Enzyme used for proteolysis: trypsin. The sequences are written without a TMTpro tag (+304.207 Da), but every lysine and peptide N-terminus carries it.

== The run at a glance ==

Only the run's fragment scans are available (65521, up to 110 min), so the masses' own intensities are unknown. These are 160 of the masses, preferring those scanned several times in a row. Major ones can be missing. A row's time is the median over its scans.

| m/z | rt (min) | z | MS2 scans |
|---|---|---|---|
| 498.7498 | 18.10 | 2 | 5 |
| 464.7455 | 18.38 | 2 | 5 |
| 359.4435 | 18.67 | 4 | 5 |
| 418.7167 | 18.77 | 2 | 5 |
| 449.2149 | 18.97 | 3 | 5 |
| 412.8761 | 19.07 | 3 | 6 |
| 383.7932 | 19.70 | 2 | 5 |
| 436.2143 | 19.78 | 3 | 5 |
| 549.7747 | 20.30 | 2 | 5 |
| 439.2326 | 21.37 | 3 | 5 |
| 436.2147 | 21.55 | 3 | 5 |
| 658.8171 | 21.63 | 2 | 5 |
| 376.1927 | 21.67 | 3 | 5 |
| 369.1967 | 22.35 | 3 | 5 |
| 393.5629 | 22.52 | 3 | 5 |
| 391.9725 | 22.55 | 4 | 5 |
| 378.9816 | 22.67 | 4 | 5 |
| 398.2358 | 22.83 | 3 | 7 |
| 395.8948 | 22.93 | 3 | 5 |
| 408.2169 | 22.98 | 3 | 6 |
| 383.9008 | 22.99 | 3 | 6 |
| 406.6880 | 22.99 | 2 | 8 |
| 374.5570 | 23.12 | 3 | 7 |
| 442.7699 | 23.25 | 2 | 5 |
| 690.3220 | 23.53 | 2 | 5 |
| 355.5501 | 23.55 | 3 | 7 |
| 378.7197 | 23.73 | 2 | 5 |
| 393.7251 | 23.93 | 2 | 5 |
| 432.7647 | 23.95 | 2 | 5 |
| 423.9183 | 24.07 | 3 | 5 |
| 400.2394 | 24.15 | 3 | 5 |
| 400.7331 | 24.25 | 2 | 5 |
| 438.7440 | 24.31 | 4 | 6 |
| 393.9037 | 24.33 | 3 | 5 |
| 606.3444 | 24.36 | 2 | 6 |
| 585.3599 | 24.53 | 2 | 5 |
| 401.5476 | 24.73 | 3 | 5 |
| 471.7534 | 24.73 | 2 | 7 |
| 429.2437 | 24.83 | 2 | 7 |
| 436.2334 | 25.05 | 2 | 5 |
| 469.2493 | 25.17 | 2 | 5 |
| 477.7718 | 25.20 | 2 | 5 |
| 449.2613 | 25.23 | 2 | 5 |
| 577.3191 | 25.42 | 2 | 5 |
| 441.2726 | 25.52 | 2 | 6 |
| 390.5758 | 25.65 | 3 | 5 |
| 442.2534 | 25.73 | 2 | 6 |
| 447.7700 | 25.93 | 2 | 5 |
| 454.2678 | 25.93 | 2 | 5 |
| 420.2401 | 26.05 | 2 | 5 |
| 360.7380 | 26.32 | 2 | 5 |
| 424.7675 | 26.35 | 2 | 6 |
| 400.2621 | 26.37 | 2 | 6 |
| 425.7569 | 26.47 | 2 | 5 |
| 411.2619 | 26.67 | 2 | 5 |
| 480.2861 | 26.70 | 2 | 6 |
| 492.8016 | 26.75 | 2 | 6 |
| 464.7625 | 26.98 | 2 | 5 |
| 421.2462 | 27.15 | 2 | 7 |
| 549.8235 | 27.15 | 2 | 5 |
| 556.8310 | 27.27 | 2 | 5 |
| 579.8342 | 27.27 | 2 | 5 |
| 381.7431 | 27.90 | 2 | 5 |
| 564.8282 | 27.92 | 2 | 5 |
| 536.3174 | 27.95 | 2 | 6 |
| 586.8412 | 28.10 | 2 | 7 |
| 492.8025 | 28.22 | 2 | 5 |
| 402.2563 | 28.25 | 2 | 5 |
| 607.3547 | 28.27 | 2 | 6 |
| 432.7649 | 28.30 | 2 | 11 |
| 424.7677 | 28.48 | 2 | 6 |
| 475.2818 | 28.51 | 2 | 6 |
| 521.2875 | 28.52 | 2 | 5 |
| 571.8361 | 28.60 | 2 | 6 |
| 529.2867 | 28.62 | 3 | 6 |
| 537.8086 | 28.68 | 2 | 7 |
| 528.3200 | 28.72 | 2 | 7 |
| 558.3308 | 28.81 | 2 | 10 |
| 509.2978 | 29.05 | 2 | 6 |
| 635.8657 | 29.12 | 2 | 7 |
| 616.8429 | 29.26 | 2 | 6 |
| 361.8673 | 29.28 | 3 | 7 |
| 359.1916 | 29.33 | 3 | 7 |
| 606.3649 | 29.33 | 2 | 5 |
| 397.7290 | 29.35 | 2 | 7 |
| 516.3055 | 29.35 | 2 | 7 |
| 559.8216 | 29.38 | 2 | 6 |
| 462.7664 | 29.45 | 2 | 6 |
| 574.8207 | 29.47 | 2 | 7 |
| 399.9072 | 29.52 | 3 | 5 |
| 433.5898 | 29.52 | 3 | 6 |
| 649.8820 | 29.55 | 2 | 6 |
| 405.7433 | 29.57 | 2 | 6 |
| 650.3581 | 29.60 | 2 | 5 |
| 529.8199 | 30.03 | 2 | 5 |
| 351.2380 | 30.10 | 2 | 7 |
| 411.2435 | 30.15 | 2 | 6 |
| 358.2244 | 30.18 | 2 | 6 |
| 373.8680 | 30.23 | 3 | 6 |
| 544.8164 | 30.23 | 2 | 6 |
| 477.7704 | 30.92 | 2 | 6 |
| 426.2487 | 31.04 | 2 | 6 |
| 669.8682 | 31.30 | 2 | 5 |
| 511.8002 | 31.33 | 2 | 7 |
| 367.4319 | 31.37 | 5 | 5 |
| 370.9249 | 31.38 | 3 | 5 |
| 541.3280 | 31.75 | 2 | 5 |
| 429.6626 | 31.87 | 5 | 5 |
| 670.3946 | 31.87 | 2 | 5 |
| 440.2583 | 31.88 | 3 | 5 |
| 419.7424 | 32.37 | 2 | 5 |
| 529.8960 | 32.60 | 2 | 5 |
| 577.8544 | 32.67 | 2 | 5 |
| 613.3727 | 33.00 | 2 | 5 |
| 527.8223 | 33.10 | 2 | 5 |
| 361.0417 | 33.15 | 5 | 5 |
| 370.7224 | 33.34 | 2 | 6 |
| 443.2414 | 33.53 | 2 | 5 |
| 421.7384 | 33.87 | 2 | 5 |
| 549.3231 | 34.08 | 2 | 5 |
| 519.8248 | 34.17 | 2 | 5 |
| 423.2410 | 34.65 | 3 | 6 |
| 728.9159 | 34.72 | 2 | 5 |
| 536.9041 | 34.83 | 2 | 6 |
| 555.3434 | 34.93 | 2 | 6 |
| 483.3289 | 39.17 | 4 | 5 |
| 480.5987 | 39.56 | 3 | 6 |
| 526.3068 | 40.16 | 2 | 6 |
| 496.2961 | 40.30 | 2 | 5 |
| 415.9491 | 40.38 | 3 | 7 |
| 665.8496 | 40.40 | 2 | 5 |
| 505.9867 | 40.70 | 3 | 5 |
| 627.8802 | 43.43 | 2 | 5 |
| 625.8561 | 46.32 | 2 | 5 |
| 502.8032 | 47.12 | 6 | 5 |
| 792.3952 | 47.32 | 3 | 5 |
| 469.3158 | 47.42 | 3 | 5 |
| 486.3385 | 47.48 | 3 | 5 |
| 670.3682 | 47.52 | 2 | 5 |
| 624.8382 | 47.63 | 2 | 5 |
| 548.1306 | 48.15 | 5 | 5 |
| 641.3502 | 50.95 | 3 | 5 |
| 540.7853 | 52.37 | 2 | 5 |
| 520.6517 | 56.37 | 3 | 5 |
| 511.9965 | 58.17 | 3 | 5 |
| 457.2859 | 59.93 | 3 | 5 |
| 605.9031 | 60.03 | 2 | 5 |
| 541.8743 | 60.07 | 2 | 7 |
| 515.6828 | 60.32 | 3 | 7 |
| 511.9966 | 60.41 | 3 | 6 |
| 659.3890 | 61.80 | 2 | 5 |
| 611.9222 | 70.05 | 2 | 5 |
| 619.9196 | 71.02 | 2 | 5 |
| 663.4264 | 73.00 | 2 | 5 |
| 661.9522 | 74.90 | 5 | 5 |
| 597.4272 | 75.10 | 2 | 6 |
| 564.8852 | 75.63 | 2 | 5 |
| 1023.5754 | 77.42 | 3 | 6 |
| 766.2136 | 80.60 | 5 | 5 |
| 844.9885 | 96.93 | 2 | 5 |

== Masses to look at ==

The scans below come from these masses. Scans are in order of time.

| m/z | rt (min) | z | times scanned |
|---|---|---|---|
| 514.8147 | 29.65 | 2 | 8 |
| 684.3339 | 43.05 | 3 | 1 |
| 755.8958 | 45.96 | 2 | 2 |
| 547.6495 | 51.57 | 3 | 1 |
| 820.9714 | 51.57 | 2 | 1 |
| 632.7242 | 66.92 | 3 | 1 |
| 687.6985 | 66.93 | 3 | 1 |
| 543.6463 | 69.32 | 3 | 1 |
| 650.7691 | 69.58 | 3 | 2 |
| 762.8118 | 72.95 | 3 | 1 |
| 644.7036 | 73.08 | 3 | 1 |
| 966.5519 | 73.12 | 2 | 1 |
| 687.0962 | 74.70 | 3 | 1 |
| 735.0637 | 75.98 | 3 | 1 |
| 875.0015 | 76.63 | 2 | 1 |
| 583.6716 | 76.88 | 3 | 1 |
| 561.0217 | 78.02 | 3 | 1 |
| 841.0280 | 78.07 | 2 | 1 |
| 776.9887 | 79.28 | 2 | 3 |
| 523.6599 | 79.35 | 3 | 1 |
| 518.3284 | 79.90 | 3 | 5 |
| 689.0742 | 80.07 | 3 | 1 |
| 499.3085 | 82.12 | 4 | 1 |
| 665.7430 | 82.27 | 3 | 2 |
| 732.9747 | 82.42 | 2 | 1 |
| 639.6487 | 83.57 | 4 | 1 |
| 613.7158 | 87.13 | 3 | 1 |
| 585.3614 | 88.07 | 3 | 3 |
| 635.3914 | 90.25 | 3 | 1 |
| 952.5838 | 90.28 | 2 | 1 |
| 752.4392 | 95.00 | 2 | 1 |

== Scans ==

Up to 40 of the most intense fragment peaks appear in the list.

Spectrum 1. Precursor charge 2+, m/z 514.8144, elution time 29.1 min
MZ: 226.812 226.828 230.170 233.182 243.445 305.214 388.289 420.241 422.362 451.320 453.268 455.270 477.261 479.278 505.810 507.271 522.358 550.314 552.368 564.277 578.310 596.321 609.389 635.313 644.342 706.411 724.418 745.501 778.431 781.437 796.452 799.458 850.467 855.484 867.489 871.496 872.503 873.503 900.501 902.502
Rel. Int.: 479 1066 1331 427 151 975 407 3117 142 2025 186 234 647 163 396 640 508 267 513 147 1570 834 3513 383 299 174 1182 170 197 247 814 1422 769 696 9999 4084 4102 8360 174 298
ID: unknown

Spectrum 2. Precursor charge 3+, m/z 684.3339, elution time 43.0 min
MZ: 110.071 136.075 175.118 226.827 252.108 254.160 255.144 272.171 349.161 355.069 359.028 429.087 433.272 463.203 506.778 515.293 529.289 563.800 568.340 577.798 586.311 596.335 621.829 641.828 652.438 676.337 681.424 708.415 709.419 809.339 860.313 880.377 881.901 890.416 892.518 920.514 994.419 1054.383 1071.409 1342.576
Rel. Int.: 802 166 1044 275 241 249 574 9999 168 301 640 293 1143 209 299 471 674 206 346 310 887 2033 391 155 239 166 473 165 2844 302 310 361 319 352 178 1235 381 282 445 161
ID: QYLPNHNAGSYDDPR (confidence 0.99)
Labelled peaks:
m/z 110.071: immonium H
m/z 136.075: immonium Y
m/z 175.118: y1
m/z 252.108: internal NH
m/z 254.160: y2-H2O
m/z 255.144: y2-NH3
m/z 272.171: y2
m/z 349.161: internal PNH
m/z 433.272: b1
m/z 463.203: internal PNHN
m/z 529.289: b6++
m/z 568.340: a2
m/z 577.798: b7-NH3++
m/z 586.311: b7++
m/z 596.335: b2
m/z 621.829: b8++
m/z 641.828: b9-NH3++
m/z 681.424: a3
m/z 709.419: b3
m/z 809.339: y7
m/z 880.377: y8
m/z 881.901: b13-NH3++
m/z 890.416: b13++
m/z 892.518: a5
m/z 920.514: b5
m/z 994.419: y9
m/z 1342.576: y12

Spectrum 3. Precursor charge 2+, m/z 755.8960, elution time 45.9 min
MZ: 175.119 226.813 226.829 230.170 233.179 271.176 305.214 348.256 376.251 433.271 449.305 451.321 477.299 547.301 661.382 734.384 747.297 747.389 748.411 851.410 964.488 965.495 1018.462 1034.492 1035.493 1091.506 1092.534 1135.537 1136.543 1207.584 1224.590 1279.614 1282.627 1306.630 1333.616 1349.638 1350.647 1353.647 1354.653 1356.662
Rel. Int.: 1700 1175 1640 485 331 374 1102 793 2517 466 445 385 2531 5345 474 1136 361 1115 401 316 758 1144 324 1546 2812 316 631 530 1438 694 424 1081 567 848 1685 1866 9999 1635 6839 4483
ID: ATPSSTDQMLR (confidence 0.99)
Labelled peaks:
m/z 175.119: y1
m/z 271.176: y2-NH3
m/z 305.214: intact tag
m/z 348.256: a1
m/z 376.251: b1
m/z 449.305: a2
m/z 477.299: b2
m/z 547.301: y4
m/z 661.382: b4
m/z 748.411: b5
m/z 964.488: b7
m/z 1034.492: y9
m/z 1135.537: y10

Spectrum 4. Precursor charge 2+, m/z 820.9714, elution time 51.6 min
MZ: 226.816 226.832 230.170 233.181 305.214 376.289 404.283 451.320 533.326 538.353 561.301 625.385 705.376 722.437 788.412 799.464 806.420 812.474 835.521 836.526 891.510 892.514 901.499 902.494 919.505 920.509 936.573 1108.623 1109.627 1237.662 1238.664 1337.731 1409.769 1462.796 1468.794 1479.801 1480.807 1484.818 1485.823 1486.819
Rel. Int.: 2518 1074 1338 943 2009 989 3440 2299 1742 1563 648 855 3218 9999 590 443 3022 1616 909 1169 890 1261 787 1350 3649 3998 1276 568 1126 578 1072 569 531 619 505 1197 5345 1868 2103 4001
ID: VEGDTLPSSK (confidence 0.99)
Labelled peaks:
m/z 305.214: intact tag
m/z 376.289: a1
m/z 404.283: b1
m/z 451.320: y1
m/z 533.326: b2
m/z 538.353: y2
m/z 625.385: y3
m/z 705.376: b4
m/z 722.437: y4
m/z 788.412: b5-H2O
m/z 806.420: b5
m/z 835.521: y5
m/z 891.510: a6
m/z 901.499: b6-H2O
m/z 919.505: b6
m/z 920.509: b6 13C
m/z 936.573: y6
m/z 1108.623: y8
m/z 1237.662: y9

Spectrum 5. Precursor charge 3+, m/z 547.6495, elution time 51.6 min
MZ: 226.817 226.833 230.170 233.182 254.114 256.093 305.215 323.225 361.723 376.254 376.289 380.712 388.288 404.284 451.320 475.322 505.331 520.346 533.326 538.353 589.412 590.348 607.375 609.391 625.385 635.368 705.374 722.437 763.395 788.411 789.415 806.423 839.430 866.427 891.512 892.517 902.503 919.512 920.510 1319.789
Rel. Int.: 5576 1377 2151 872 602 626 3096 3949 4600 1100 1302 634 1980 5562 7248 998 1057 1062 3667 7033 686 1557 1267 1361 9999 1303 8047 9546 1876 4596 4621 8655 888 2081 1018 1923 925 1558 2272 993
Same neutral mass as scan 4, in a different charge state and at about the same time. Shared peaks include scan 4's b2, b4, b5, b6, y1, y2, y3 and y4.
ID: VEGDTLPSSK (confidence 0.99)
Labelled peaks:
m/z 305.215: intact tag
m/z 361.723: y4++
m/z 376.289: a1
m/z 404.284: b1
m/z 451.320: y1
m/z 505.331: a2
m/z 520.346: y2-H2O
m/z 533.326: b2
m/z 538.353: y2
m/z 590.348: b3
m/z 607.375: y3-H2O
m/z 625.385: y3
m/z 705.374: b4
m/z 722.437: y4
m/z 788.411: b5-H2O
m/z 789.415: b5-H2O 13C
m/z 806.423: b5
m/z 891.512: a6
m/z 919.512: b6

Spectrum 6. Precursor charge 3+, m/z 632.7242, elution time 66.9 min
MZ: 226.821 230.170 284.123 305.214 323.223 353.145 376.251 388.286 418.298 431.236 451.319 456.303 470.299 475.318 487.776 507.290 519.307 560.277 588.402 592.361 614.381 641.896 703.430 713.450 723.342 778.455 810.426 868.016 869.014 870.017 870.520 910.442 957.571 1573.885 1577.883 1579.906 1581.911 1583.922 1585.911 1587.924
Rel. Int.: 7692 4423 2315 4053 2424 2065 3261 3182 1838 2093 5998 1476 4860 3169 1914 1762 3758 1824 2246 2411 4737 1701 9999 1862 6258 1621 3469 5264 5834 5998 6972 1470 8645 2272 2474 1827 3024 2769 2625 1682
ID: AMKPFVYK (confidence 0.99)
Labelled peaks:
m/z 305.214: intact tag
m/z 376.251: b1
m/z 451.319: y1
m/z 470.299: b3++
m/z 507.290: b2
m/z 592.361: b5++
m/z 614.381: y2
m/z 641.896: b6++
m/z 713.450: y3
m/z 957.571: y5
Likely co-fragmented peptide: GLIDPGESVYEAANR (3+, m/z 632.33): y4 431.236, b2 475.318, y5 560.277, b3 588.402, b4 703.430, y6 723.342

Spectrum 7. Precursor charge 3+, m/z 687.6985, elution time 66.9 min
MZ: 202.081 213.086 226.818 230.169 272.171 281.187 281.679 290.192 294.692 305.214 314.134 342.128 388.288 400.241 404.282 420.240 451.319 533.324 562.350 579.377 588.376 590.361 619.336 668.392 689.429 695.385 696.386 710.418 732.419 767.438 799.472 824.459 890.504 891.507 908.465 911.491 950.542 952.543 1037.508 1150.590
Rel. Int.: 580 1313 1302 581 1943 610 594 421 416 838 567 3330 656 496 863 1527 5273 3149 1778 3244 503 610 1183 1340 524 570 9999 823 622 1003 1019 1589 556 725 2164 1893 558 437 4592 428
ID: DLYPDEISGGMQK (confidence 0.99)
Labelled peaks:
m/z 202.081: internal SGG
m/z 213.086: internal PD
m/z 281.679: y2-NH3++
m/z 290.192: y2++
m/z 305.214: intact tag
m/z 342.128: internal PDE
m/z 420.240: b1
m/z 451.319: y1
m/z 533.324: b2
m/z 562.350: y2-NH3
m/z 579.377: y2
m/z 668.392: a3
m/z 696.386: b3
m/z 710.418: y3
m/z 767.438: y4
m/z 824.459: y5
m/z 908.465: b5
m/z 911.491: y6
m/z 1037.508: b6
m/z 1150.590: b7

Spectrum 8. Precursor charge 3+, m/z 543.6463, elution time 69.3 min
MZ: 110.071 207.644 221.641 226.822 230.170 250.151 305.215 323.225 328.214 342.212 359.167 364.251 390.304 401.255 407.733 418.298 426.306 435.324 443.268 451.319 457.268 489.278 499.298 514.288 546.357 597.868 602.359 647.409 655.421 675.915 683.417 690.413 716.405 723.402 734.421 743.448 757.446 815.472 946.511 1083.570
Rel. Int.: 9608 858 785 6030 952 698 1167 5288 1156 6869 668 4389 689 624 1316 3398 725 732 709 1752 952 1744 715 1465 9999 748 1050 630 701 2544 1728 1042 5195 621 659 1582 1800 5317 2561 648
ID: LQHMVNILNSR (confidence 0.90) / LQHMVNLLNSR (confidence 0.05)
Labelled peaks, assuming the first:
m/z 110.071: immonium H
m/z 305.215: intact tag
m/z 342.212: b3++
m/z 359.167: y3-NH3
m/z 390.304: a1
m/z 407.733: b4++
m/z 418.298: b1
m/z 457.268: b5++
m/z 489.278: y4
m/z 514.288: b6++
m/z 546.357: b2
m/z 602.359: y5
m/z 655.421: a3
m/z 683.417: b3
m/z 716.405: y6
m/z 815.472: y7
m/z 946.511: y8
m/z 1083.570: y9

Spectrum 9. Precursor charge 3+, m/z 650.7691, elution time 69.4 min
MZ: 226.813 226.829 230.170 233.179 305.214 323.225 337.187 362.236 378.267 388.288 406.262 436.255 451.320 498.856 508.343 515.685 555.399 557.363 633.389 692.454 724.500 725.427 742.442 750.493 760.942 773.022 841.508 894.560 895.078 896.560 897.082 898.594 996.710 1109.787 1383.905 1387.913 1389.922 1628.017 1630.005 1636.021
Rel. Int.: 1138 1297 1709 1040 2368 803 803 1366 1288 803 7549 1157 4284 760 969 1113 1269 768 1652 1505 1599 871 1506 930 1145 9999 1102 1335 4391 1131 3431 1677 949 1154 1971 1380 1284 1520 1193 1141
ID: TPPAAVLLKK (confidence 0.99)
Labelled peaks:
m/z 305.214: intact tag
m/z 337.187: internal PPAA
m/z 378.267: a1
m/z 406.262: b1
m/z 436.255: internal PPAAV
m/z 451.320: y1
m/z 498.856: y3++
m/z 515.685: y9+++
m/z 555.399: y4++
m/z 724.500: y8++
m/z 742.442: b5
m/z 750.493: b9++
m/z 773.022: y9++
m/z 841.508: b6
m/z 996.710: y3
m/z 1109.787: y4

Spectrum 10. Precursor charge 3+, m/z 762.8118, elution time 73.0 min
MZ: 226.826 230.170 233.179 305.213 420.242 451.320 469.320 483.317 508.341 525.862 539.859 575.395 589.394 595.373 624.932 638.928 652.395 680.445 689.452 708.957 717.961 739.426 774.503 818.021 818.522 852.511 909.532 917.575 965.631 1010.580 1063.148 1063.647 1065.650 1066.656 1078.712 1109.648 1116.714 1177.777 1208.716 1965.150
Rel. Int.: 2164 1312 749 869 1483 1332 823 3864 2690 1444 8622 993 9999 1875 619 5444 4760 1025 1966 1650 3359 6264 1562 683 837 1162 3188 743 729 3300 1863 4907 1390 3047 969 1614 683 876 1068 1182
ID: DKLIVVTGLSGSGK (confidence 0.99)
Labelled peaks:
m/z 305.213: intact tag
m/z 420.242: b1
m/z 451.320: y1
m/z 483.317: b3++
m/z 508.341: y2
m/z 539.859: b4++
m/z 589.394: b5++
m/z 595.373: y3
m/z 638.928: b6++
m/z 652.395: y4
m/z 680.445: b7-H2O++
m/z 689.452: b7++
m/z 708.957: b8-H2O++
m/z 717.961: b8++
m/z 739.426: y5
m/z 774.503: b9++
m/z 818.021: b10++
m/z 818.522: b10++ 13C
m/z 852.511: y6
m/z 909.532: y7
m/z 965.631: b3
m/z 1010.580: y8
m/z 1078.712: b4
m/z 1109.648: y9
m/z 1177.777: b5
m/z 1208.716: y10

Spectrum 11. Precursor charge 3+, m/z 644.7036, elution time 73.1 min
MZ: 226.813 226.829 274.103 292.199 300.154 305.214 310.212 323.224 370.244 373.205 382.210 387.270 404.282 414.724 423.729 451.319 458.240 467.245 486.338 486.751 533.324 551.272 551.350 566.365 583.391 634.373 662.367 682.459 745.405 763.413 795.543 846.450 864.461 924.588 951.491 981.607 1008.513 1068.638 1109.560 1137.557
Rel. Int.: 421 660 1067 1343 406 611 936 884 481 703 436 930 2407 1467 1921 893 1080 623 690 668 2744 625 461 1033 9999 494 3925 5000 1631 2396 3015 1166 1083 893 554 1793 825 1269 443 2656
ID: VEETTSGEIVPVIVR (confidence 0.99)
Labelled peaks:
m/z 274.103: internal SGE
m/z 292.199: y5++
m/z 300.154: internal GEI
m/z 305.214: intact tag
m/z 310.212: internal IVP
m/z 370.244: y3-NH3
m/z 387.270: y3
m/z 404.282: b1
m/z 486.338: y4
m/z 533.324: b2
m/z 566.365: y5-NH3
m/z 583.391: y5
m/z 634.373: a3
m/z 662.367: b3
m/z 682.459: y6
m/z 745.405: b4-H2O
m/z 763.413: b4
m/z 795.543: y7
m/z 846.450: b5-H2O
m/z 864.461: b5
m/z 924.588: y8
m/z 951.491: b6
m/z 981.607: y9
m/z 1008.513: b7
m/z 1068.638: y10
m/z 1109.560: a8
m/z 1137.557: b8

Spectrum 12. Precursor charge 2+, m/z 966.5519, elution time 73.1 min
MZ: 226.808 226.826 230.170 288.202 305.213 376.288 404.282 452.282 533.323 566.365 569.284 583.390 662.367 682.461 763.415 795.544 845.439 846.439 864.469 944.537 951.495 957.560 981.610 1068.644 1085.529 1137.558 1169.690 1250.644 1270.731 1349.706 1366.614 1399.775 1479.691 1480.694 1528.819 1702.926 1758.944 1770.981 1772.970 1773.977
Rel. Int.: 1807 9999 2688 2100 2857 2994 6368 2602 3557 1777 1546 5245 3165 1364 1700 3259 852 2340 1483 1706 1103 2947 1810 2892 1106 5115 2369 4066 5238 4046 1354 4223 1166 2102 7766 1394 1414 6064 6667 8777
The same neutral mass as scan 11, at another charge and at about the same time. The peaks in common include that scan's b5, b6, b8, y5, y6, y7, y9 and y10.
ID: VEETTSGEIVPVIVR (confidence 0.99)
Labelled peaks:
m/z 305.213: intact tag
m/z 376.288: a1
m/z 404.282: b1
m/z 533.323: b2
m/z 566.365: y5-NH3
m/z 583.390: y5
m/z 662.367: b3
m/z 682.461: y6
m/z 763.415: b4
m/z 795.544: y7
m/z 864.469: b5
m/z 951.495: b6
m/z 981.610: y9
m/z 1068.644: y10
m/z 1137.558: b8
m/z 1169.690: y11
m/z 1250.644: b9
m/z 1270.731: y12
m/z 1349.706: b10
m/z 1399.775: y13
m/z 1528.819: y14

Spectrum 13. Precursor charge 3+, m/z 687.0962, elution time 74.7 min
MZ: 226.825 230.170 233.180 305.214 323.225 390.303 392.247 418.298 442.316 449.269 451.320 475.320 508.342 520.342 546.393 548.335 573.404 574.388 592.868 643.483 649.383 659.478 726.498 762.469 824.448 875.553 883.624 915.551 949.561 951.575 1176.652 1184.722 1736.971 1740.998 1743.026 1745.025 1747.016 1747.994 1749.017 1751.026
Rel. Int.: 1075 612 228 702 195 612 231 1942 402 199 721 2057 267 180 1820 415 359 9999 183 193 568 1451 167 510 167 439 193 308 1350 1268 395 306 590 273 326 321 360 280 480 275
ID: SGVTLLWDKK (confidence 0.90)
Labelled peaks:
m/z 305.214: intact tag
m/z 392.247: b1
m/z 442.316: y2++
m/z 449.269: b2
m/z 451.320: y1
m/z 520.342: a3
m/z 548.335: b3
m/z 592.868: y4++
m/z 649.383: b4
m/z 762.469: b5
m/z 875.553: b6
m/z 883.624: y2
m/z 1176.652: b8
m/z 1184.722: y4

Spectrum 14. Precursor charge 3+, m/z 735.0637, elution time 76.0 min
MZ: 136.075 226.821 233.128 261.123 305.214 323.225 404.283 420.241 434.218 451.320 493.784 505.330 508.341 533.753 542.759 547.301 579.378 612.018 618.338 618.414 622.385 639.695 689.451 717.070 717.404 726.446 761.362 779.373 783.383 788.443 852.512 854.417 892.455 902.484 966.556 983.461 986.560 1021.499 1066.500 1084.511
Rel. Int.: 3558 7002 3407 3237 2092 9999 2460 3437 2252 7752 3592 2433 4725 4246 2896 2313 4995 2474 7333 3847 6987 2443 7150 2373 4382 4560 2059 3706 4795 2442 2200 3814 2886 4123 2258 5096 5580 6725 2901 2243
ID: N(+0.98)EETLEPVPYFQK (confidence 0.99)
Labelled peaks:
m/z 136.075: immonium Y
m/z 305.214: intact tag
m/z 420.241: b1
m/z 451.320: y1
m/z 493.784: y5++
m/z 579.378: y2
m/z 726.446: y3
m/z 761.362: b4-H2O
m/z 779.373: b4
m/z 892.455: b5
m/z 986.560: y5
m/z 1021.499: b6

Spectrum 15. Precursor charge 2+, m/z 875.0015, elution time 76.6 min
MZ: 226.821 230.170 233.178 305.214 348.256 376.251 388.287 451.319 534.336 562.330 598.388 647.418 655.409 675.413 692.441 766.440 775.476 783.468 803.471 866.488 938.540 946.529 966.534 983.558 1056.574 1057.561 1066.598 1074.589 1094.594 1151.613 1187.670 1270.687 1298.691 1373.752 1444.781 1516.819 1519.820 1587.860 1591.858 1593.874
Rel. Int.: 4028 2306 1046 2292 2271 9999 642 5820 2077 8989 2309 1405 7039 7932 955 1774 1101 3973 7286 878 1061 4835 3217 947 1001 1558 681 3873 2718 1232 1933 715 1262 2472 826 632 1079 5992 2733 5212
ID: AWIQYQGFK (confidence 0.99)
Labelled peaks:
m/z 305.214: intact tag
m/z 348.256: a1
m/z 376.251: b1
m/z 451.319: y1
m/z 534.336: a2
m/z 562.330: b2
m/z 598.388: y2
m/z 647.418: a3
m/z 655.409: y3
m/z 675.413: b3
m/z 766.440: y4-NH3
m/z 775.476: a4
m/z 783.468: y4
m/z 803.471: b4
m/z 866.488: parent-NH3++
m/z 938.540: a5
m/z 946.529: y5
m/z 966.534: b5
m/z 1057.561: y6-NH3
m/z 1066.598: a6
m/z 1074.589: y6
m/z 1094.594: b6
m/z 1151.613: b7
m/z 1187.670: y7
m/z 1270.687: a8
m/z 1298.691: b8
m/z 1373.752: y8

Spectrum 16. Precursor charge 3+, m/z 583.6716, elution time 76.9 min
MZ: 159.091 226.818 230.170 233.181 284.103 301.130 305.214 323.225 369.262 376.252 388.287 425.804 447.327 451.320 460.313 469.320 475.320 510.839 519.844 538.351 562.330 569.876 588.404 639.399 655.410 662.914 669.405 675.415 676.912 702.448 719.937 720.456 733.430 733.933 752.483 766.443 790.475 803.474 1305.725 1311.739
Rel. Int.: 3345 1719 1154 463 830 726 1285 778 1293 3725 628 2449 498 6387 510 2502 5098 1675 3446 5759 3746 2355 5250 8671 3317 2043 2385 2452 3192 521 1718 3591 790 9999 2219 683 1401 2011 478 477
Same neutral mass as scan 15, at another charge and at about the same time. Shared peaks include that scan's b1, b2, b3, b4, y1 and y3.
ID: AWIQYQGFK (confidence 0.99)
Labelled peaks:
m/z 159.091: immonium W
m/z 305.214: intact tag
m/z 376.252: b1
m/z 451.320: y1
m/z 562.330: b2
m/z 655.410: y3
m/z 675.415: b3
m/z 766.443: y4-NH3
m/z 803.474: b4

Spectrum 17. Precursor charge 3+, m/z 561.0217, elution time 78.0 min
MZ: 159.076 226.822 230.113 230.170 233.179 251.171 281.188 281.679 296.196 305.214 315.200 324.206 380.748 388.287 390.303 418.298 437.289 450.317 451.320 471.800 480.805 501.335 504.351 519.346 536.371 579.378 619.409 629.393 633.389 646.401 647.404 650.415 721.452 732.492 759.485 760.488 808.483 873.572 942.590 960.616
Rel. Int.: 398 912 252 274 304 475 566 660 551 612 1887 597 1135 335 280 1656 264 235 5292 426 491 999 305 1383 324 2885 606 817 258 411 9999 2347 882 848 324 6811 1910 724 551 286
ID: LTQLISAAQK (confidence 0.99)
Labelled peaks:
m/z 159.076: internal SA
m/z 230.113: internal TQ
m/z 281.679: y2-NH3++
m/z 305.214: intact tag
m/z 390.303: a1
m/z 418.298: b1
m/z 451.320: y1
m/z 501.335: b2-H2O
m/z 519.346: b2
m/z 579.378: y2
m/z 619.409: a3
m/z 629.393: b3-H2O
m/z 633.389: y3-NH3
m/z 647.404: b3
m/z 650.415: y3
m/z 721.452: y4
m/z 732.492: a4
m/z 760.488: b4
m/z 808.483: y5
m/z 873.572: b5
m/z 942.590: b6-H2O

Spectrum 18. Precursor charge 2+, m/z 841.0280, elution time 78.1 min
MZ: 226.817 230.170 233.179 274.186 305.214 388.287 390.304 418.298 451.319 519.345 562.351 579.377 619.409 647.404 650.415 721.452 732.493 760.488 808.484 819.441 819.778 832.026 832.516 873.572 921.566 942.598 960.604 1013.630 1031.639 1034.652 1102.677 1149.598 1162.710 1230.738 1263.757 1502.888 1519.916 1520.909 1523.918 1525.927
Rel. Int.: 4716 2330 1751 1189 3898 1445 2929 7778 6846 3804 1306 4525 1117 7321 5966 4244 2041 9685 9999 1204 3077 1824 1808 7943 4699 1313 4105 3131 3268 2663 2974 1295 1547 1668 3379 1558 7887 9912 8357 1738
The same neutral mass as scan 17, in a different charge state and at about the same time. Shared peaks include that scan's b3, b4, b5, y1, y2, y3, y4 and y5.
ID: LTQLISAAQK (confidence 0.99)
Labelled peaks:
m/z 305.214: intact tag
m/z 390.304: a1
m/z 418.298: b1
m/z 451.319: y1
m/z 519.345: b2
m/z 562.351: y2-NH3
m/z 579.377: y2
m/z 619.409: a3
m/z 647.404: b3
m/z 650.415: y3
m/z 721.452: y4
m/z 732.493: a4
m/z 760.488: b4
m/z 808.484: y5
m/z 832.026: parent-H2O++
m/z 832.516: parent-NH3++
m/z 873.572: b5
m/z 921.566: y6
m/z 942.598: b6-H2O
m/z 960.604: b6
m/z 1013.630: b7-H2O
m/z 1031.639: b7
m/z 1034.652: y7
m/z 1102.677: b8
m/z 1162.710: y8
m/z 1230.738: b9
m/z 1263.757: y9

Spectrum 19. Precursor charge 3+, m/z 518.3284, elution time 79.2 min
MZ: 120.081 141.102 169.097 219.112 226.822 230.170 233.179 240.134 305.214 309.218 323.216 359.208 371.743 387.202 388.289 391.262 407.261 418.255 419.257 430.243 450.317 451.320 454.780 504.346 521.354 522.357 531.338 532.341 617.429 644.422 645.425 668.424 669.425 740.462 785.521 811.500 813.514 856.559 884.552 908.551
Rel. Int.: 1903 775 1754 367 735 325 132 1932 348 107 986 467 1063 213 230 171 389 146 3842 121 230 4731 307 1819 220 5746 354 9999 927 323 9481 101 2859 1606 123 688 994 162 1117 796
ID: NLLPAAFAK (confidence 0.99)
Labelled peaks:
m/z 120.081: immonium F
m/z 141.102: internal PA-CO
m/z 169.097: internal PA
m/z 219.112: internal AF
m/z 240.134: internal PAA
m/z 305.214: intact tag
m/z 387.202: internal PAAF
m/z 391.262: a1
m/z 419.257: b1
m/z 451.320: y1
m/z 454.780: y6++
m/z 504.346: a2
m/z 522.357: y2
m/z 532.341: b2
m/z 617.429: a3
m/z 645.425: b3
m/z 669.425: y3
m/z 740.462: y4
m/z 785.521: a5
m/z 811.500: y5
m/z 813.514: b5
m/z 856.559: a6
m/z 884.552: b6
m/z 908.551: y6

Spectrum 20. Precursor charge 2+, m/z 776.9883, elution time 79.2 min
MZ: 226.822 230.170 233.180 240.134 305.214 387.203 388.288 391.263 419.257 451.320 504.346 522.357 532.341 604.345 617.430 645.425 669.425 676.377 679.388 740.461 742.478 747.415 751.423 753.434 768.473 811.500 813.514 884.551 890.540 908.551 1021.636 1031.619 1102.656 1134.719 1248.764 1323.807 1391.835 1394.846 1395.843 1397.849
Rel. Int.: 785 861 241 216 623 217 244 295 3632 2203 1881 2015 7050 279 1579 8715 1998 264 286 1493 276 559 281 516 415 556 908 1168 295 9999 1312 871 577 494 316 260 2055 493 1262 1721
Same neutral mass as scan 19, at another charge and at about the same time. Recurring here: that scan's b5, b6, y1, y2, y3, y4, y5 and y6.
ID: NLLPAAFAK (confidence 0.99)
Labelled peaks:
m/z 240.134: internal PAA
m/z 305.214: intact tag
m/z 387.203: internal PAAF
m/z 391.263: a1
m/z 419.257: b1
m/z 451.320: y1
m/z 504.346: a2
m/z 522.357: y2
m/z 532.341: b2
m/z 617.430: a3
m/z 645.425: b3
m/z 669.425: y3
m/z 740.461: y4
m/z 742.478: b4
m/z 768.473: parent-NH3++
m/z 811.500: y5
m/z 813.514: b5
m/z 884.551: b6
m/z 908.551: y6
m/z 1021.636: y7
m/z 1031.619: b7
m/z 1102.656: b8
m/z 1134.719: y8

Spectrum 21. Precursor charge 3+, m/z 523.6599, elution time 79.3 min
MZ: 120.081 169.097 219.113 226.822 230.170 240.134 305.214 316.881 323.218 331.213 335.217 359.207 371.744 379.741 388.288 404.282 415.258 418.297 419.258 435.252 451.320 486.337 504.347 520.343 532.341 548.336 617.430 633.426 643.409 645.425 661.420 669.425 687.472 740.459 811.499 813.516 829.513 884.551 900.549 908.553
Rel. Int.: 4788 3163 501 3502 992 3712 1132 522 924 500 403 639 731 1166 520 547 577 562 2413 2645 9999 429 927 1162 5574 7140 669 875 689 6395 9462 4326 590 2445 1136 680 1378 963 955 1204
ID: none found

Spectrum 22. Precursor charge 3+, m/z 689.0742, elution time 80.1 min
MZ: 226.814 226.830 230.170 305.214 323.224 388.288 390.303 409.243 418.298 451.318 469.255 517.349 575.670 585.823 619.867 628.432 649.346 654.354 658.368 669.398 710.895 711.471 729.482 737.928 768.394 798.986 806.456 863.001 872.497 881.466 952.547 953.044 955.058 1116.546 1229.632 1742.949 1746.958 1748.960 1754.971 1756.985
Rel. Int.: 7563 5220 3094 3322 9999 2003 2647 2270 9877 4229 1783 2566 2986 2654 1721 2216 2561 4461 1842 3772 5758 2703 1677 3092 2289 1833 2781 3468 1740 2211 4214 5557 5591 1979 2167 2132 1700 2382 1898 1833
ID: KVLYGQGLEFFR (confidence 0.70)
Labelled peaks:
m/z 305.214: intact tag
m/z 469.255: y3
m/z 669.398: b7-NH3++
m/z 768.394: y6
m/z 798.986: b9++
m/z 1116.546: y9
m/z 1229.632: y10

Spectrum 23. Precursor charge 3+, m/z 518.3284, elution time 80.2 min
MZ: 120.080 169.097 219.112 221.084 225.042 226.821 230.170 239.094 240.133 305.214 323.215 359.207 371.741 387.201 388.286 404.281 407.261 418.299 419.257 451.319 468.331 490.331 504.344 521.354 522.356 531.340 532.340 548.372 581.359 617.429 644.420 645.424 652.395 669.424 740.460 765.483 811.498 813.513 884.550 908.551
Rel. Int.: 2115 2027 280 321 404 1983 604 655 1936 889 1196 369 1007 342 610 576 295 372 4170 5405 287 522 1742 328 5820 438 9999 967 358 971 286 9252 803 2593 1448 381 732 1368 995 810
Same precursor as scan 19. Recurring here: that scan's b5, b6, y1, y2, y3, y4, y5 and y6.
ID: NLLPAAFAK (confidence 0.99)
Labelled peaks:
m/z 120.080: immonium F
m/z 169.097: internal PA
m/z 219.112: internal AF
m/z 240.133: internal PAA
m/z 305.214: intact tag
m/z 387.201: internal PAAF
m/z 419.257: b1
m/z 451.319: y1
m/z 504.344: a2
m/z 522.356: y2
m/z 532.340: b2
m/z 617.429: a3
m/z 645.424: b3
m/z 652.395: y3-NH3
m/z 669.424: y3
m/z 740.460: y4
m/z 811.498: y5
m/z 813.513: b5
m/z 884.550: b6
m/z 908.551: y6

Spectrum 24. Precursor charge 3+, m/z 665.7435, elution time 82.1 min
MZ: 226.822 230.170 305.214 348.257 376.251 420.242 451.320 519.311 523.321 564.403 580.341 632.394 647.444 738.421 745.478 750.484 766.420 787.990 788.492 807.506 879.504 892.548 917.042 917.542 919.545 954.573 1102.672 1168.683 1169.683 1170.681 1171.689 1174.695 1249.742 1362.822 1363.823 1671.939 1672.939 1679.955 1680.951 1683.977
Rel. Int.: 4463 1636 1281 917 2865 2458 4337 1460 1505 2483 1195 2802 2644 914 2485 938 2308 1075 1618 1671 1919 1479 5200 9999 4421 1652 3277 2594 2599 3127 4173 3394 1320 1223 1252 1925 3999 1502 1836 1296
ID: DVILFPAMRPVK isolated at M+1 (confidence 0.99)
Labelled peaks:
m/z 305.214: intact tag
m/z 420.242: b1
m/z 451.320: y1
m/z 519.311: b2
m/z 632.394: b3
m/z 647.444: y3
m/z 745.478: b4
m/z 787.990: y11++
m/z 788.492: y11++ 13C
m/z 892.548: b5
m/z 1102.672: y7
m/z 1249.742: y8
m/z 1362.822: y9
m/z 1363.823: y9 13C

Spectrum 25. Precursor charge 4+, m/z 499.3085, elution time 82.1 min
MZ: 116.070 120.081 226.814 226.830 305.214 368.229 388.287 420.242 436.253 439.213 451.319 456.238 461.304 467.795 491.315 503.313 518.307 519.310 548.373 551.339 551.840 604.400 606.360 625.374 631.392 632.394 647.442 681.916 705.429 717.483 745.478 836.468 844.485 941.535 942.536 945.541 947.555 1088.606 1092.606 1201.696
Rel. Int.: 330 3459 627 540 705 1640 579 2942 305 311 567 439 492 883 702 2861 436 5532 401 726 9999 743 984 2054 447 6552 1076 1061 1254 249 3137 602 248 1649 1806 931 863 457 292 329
ID: DVILFPAMRPVK (confidence 0.99)
Labelled peaks:
m/z 120.081: immonium F
m/z 305.214: intact tag
m/z 368.229: y7+++
m/z 420.242: b1
m/z 451.319: y1
m/z 456.238: internal PAMR
m/z 467.795: y5++
m/z 491.315: a2
m/z 503.313: y6++
m/z 519.310: b2
m/z 551.840: y7++
m/z 604.400: a3
m/z 625.374: y8++
m/z 632.394: b3
m/z 647.442: y3
m/z 681.916: y9++
m/z 717.483: a4
m/z 745.478: b4

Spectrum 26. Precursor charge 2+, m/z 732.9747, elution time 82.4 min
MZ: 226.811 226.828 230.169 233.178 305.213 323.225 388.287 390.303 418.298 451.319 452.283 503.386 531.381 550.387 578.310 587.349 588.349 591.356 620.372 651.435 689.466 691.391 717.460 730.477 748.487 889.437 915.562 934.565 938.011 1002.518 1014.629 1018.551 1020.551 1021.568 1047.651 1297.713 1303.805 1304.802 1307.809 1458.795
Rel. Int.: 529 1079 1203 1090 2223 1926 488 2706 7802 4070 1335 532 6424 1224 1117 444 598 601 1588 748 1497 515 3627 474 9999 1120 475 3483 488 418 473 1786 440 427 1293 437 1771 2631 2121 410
ID: IIWPTVK (confidence 0.99)
Labelled peaks:
m/z 305.213: intact tag
m/z 390.303: a1
m/z 418.298: b1
m/z 451.319: y1
m/z 503.386: a2
m/z 531.381: b2
m/z 550.387: y2
m/z 651.435: y3
m/z 689.466: a3
m/z 717.460: b3
m/z 730.477: y4-H2O
m/z 748.487: y4
m/z 915.562: b5
m/z 934.565: y5
m/z 1014.629: b6
m/z 1047.651: y6

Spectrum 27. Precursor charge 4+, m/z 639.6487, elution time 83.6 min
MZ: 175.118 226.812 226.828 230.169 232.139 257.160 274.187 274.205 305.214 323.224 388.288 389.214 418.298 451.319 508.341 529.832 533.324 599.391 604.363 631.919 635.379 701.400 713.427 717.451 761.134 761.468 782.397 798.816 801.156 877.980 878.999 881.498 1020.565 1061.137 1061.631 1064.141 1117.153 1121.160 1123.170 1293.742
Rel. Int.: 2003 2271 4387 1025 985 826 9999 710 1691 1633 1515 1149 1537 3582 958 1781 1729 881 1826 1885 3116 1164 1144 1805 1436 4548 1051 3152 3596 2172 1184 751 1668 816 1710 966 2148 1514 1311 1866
ID: IDAIIKPFKLDDVR (confidence 0.99)
Labelled peaks:
m/z 175.118: y1
m/z 257.160: y2-NH3
m/z 274.187: y2
m/z 305.214: intact tag
m/z 389.214: y3
m/z 418.298: b1
m/z 533.324: b2
m/z 604.363: b3
m/z 631.919: b6++
m/z 713.427: y13+++
m/z 717.451: b4
m/z 761.468: b12+++
m/z 1020.565: internal PFKLDD
m/z 1061.137: y13-NH3++
m/z 1061.631: y13-NH3++ 13C
m/z 1293.742: y8

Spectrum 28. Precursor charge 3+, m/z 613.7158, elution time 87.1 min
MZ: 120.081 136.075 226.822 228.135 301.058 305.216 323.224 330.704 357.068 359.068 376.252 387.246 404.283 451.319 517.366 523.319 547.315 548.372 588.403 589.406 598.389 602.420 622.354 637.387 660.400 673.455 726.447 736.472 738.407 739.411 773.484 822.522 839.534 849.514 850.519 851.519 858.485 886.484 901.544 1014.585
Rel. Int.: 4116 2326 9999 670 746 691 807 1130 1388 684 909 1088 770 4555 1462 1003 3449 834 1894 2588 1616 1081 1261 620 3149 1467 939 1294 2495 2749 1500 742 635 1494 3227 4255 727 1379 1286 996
ID: NQILQVLQFK (confidence 0.99)
Labelled peaks:
m/z 120.081: immonium F
m/z 305.216: intact tag
m/z 451.319: y1
m/z 547.315: b2
m/z 598.389: y2
m/z 660.400: b3
m/z 726.447: y3
m/z 773.484: b4
m/z 839.534: y4
m/z 901.544: b5

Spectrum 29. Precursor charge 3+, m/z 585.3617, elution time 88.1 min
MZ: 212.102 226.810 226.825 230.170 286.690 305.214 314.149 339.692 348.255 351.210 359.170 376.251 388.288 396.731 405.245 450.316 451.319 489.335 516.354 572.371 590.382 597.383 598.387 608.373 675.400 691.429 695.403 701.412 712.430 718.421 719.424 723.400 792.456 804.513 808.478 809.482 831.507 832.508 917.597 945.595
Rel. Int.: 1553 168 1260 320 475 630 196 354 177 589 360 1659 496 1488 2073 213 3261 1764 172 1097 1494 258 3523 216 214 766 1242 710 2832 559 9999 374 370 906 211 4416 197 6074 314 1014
ID: ALTELIPNFK (confidence 0.99)
Labelled peaks:
m/z 212.102: internal PN
m/z 305.214: intact tag
m/z 348.255: a1
m/z 359.170: internal PNF
m/z 376.251: b1
m/z 396.731: y4-NH3++
m/z 405.245: y4++
m/z 451.319: y1
m/z 489.335: b2
m/z 572.371: b3-H2O
m/z 590.382: b3
m/z 598.387: y2
m/z 691.429: a4
m/z 695.403: y3-NH3
m/z 701.412: b4-H2O
m/z 712.430: y3
m/z 719.424: b4
m/z 792.456: y4-NH3
m/z 804.513: a5
m/z 809.482: y4
m/z 832.508: b5
m/z 917.597: a6
m/z 945.595: b6

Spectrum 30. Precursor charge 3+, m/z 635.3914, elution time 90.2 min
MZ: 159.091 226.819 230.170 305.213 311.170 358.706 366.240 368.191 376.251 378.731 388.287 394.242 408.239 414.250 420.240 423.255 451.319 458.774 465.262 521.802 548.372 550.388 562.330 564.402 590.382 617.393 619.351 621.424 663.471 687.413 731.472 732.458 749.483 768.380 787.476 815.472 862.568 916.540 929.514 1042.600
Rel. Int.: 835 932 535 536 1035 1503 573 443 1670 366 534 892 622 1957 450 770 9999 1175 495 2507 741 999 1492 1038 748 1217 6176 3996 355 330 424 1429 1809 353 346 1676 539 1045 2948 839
ID: AWGPVNLLQGLK (confidence 0.99)
Labelled peaks:
m/z 159.091: immonium W
m/z 305.213: intact tag
m/z 311.170: internal PVN
m/z 368.191: internal GPVN
m/z 376.251: b1
m/z 451.319: y1
m/z 562.330: b2
m/z 564.402: y2
m/z 619.351: b3
m/z 621.424: y3
m/z 731.472: y4-H2O
m/z 732.458: y4-NH3
m/z 749.483: y4
m/z 787.476: a5
m/z 815.472: b5
m/z 862.568: y5
m/z 929.514: b6
m/z 1042.600: b7

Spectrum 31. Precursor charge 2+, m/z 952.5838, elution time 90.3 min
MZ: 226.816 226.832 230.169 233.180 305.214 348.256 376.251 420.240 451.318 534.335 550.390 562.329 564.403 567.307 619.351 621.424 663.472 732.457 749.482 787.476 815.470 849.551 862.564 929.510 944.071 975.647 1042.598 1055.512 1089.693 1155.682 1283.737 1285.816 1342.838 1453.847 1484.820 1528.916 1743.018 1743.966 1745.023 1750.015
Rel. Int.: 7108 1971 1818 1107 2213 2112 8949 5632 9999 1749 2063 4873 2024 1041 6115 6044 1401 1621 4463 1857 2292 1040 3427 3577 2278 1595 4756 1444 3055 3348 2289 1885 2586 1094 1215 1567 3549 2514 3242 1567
The same neutral mass as scan 30, in a different charge state and at about the same time. The peaks in common include scan 30's b5, b6, b7, y1, y2, y3, y4 and y5.
ID: AWGPVNLLQGLK (confidence 0.99)
Labelled peaks:
m/z 305.214: intact tag
m/z 348.256: a1
m/z 376.251: b1
m/z 451.318: y1
m/z 534.335: a2
m/z 562.329: b2
m/z 564.403: y2
m/z 619.351: b3
m/z 621.424: y3
m/z 732.457: y4-NH3
m/z 749.482: y4
m/z 787.476: a5
m/z 815.470: b5
m/z 862.564: y5
m/z 929.510: b6
m/z 944.071: parent-NH3++
m/z 975.647: y6
m/z 1042.598: b7
m/z 1089.693: y7
m/z 1155.682: b8
m/z 1283.737: b9
m/z 1285.816: y9
m/z 1342.838: y10
m/z 1453.847: b11
m/z 1528.916: y11

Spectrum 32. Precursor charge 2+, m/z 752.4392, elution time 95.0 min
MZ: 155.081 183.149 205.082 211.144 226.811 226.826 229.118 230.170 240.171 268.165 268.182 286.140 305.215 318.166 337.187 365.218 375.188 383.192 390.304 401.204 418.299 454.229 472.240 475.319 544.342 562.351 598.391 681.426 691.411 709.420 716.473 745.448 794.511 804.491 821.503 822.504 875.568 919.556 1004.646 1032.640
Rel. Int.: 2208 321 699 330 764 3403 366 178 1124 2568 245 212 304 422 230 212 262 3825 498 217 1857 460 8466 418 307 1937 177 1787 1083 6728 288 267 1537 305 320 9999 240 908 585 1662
ID: IGSFIPIPGIDA (confidence 0.99)
Labelled peaks:
m/z 155.081: internal PG
m/z 183.149: internal IP-CO
m/z 205.082: y2
m/z 211.144: internal IP
m/z 229.118: internal ID
m/z 268.165: internal IPG
m/z 286.140: internal GID
m/z 305.215: intact tag
m/z 318.166: y3
m/z 365.218: internal PIPG
m/z 375.188: y4
m/z 383.192: internal PGID
m/z 390.304: a1
m/z 418.299: b1
m/z 454.229: y5-H2O
m/z 472.240: y5
m/z 475.319: b2
m/z 544.342: b3-H2O
m/z 562.351: b3
m/z 681.426: a4
m/z 691.411: b4-H2O
m/z 709.420: b4
m/z 794.511: a5
m/z 804.491: b5-H2O
m/z 822.504: b5
m/z 919.556: b6
m/z 1004.646: a7
m/z 1032.640: b7

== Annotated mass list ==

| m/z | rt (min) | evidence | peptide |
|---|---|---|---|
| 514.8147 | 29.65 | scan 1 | unassigned |
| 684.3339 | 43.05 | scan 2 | QYLPNHNAGSYDDPR |
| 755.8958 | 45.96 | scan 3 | ATPSSTDQMLR |
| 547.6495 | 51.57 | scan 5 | VEGDTLPSSK |
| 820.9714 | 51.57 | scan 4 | VEGDTLPSSK |
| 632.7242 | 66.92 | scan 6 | AMKPFVYK |
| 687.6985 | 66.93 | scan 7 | DLYPDEISGGMQK |
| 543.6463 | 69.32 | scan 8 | LQHMVNILNSR |
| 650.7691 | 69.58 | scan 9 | TPPAAVLLKK |
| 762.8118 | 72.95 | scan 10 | DKLIVVTGLSGSGK |
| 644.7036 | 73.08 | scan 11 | VEETTSGEIVPVIVR |
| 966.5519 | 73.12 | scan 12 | VEETTSGEIVPVIVR |
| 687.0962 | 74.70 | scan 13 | SGVTLLWDKK |
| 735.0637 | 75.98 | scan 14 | N(+0.98)EETLEPVPYFQK |
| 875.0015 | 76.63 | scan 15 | AWIQYQGFK |
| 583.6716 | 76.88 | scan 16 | AWIQYQGFK |
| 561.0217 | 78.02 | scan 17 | LTQLISAAQK |
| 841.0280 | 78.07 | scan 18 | LTQLISAAQK |
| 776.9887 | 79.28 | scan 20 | NLLPAAFAK |
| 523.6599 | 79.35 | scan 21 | unassigned |
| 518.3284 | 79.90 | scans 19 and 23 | NLLPAAFAK |
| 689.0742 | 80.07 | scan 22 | KVLYGQGLEFFR (uncertain) |
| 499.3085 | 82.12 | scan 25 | DVILFPAMRPVK |
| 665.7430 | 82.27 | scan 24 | DVILFPAMRPVK isolated at M+1 |
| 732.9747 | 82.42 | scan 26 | IIWPTVK |
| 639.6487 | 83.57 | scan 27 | IDAIIKPFKLDDVR |
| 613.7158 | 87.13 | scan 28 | NQILQVLQFK |
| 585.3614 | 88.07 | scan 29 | ALTELIPNFK |
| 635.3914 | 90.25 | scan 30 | AWGPVNLLQGLK |
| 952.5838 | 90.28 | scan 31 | AWGPVNLLQGLK |
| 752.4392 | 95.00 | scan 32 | IGSFIPIPGIDA |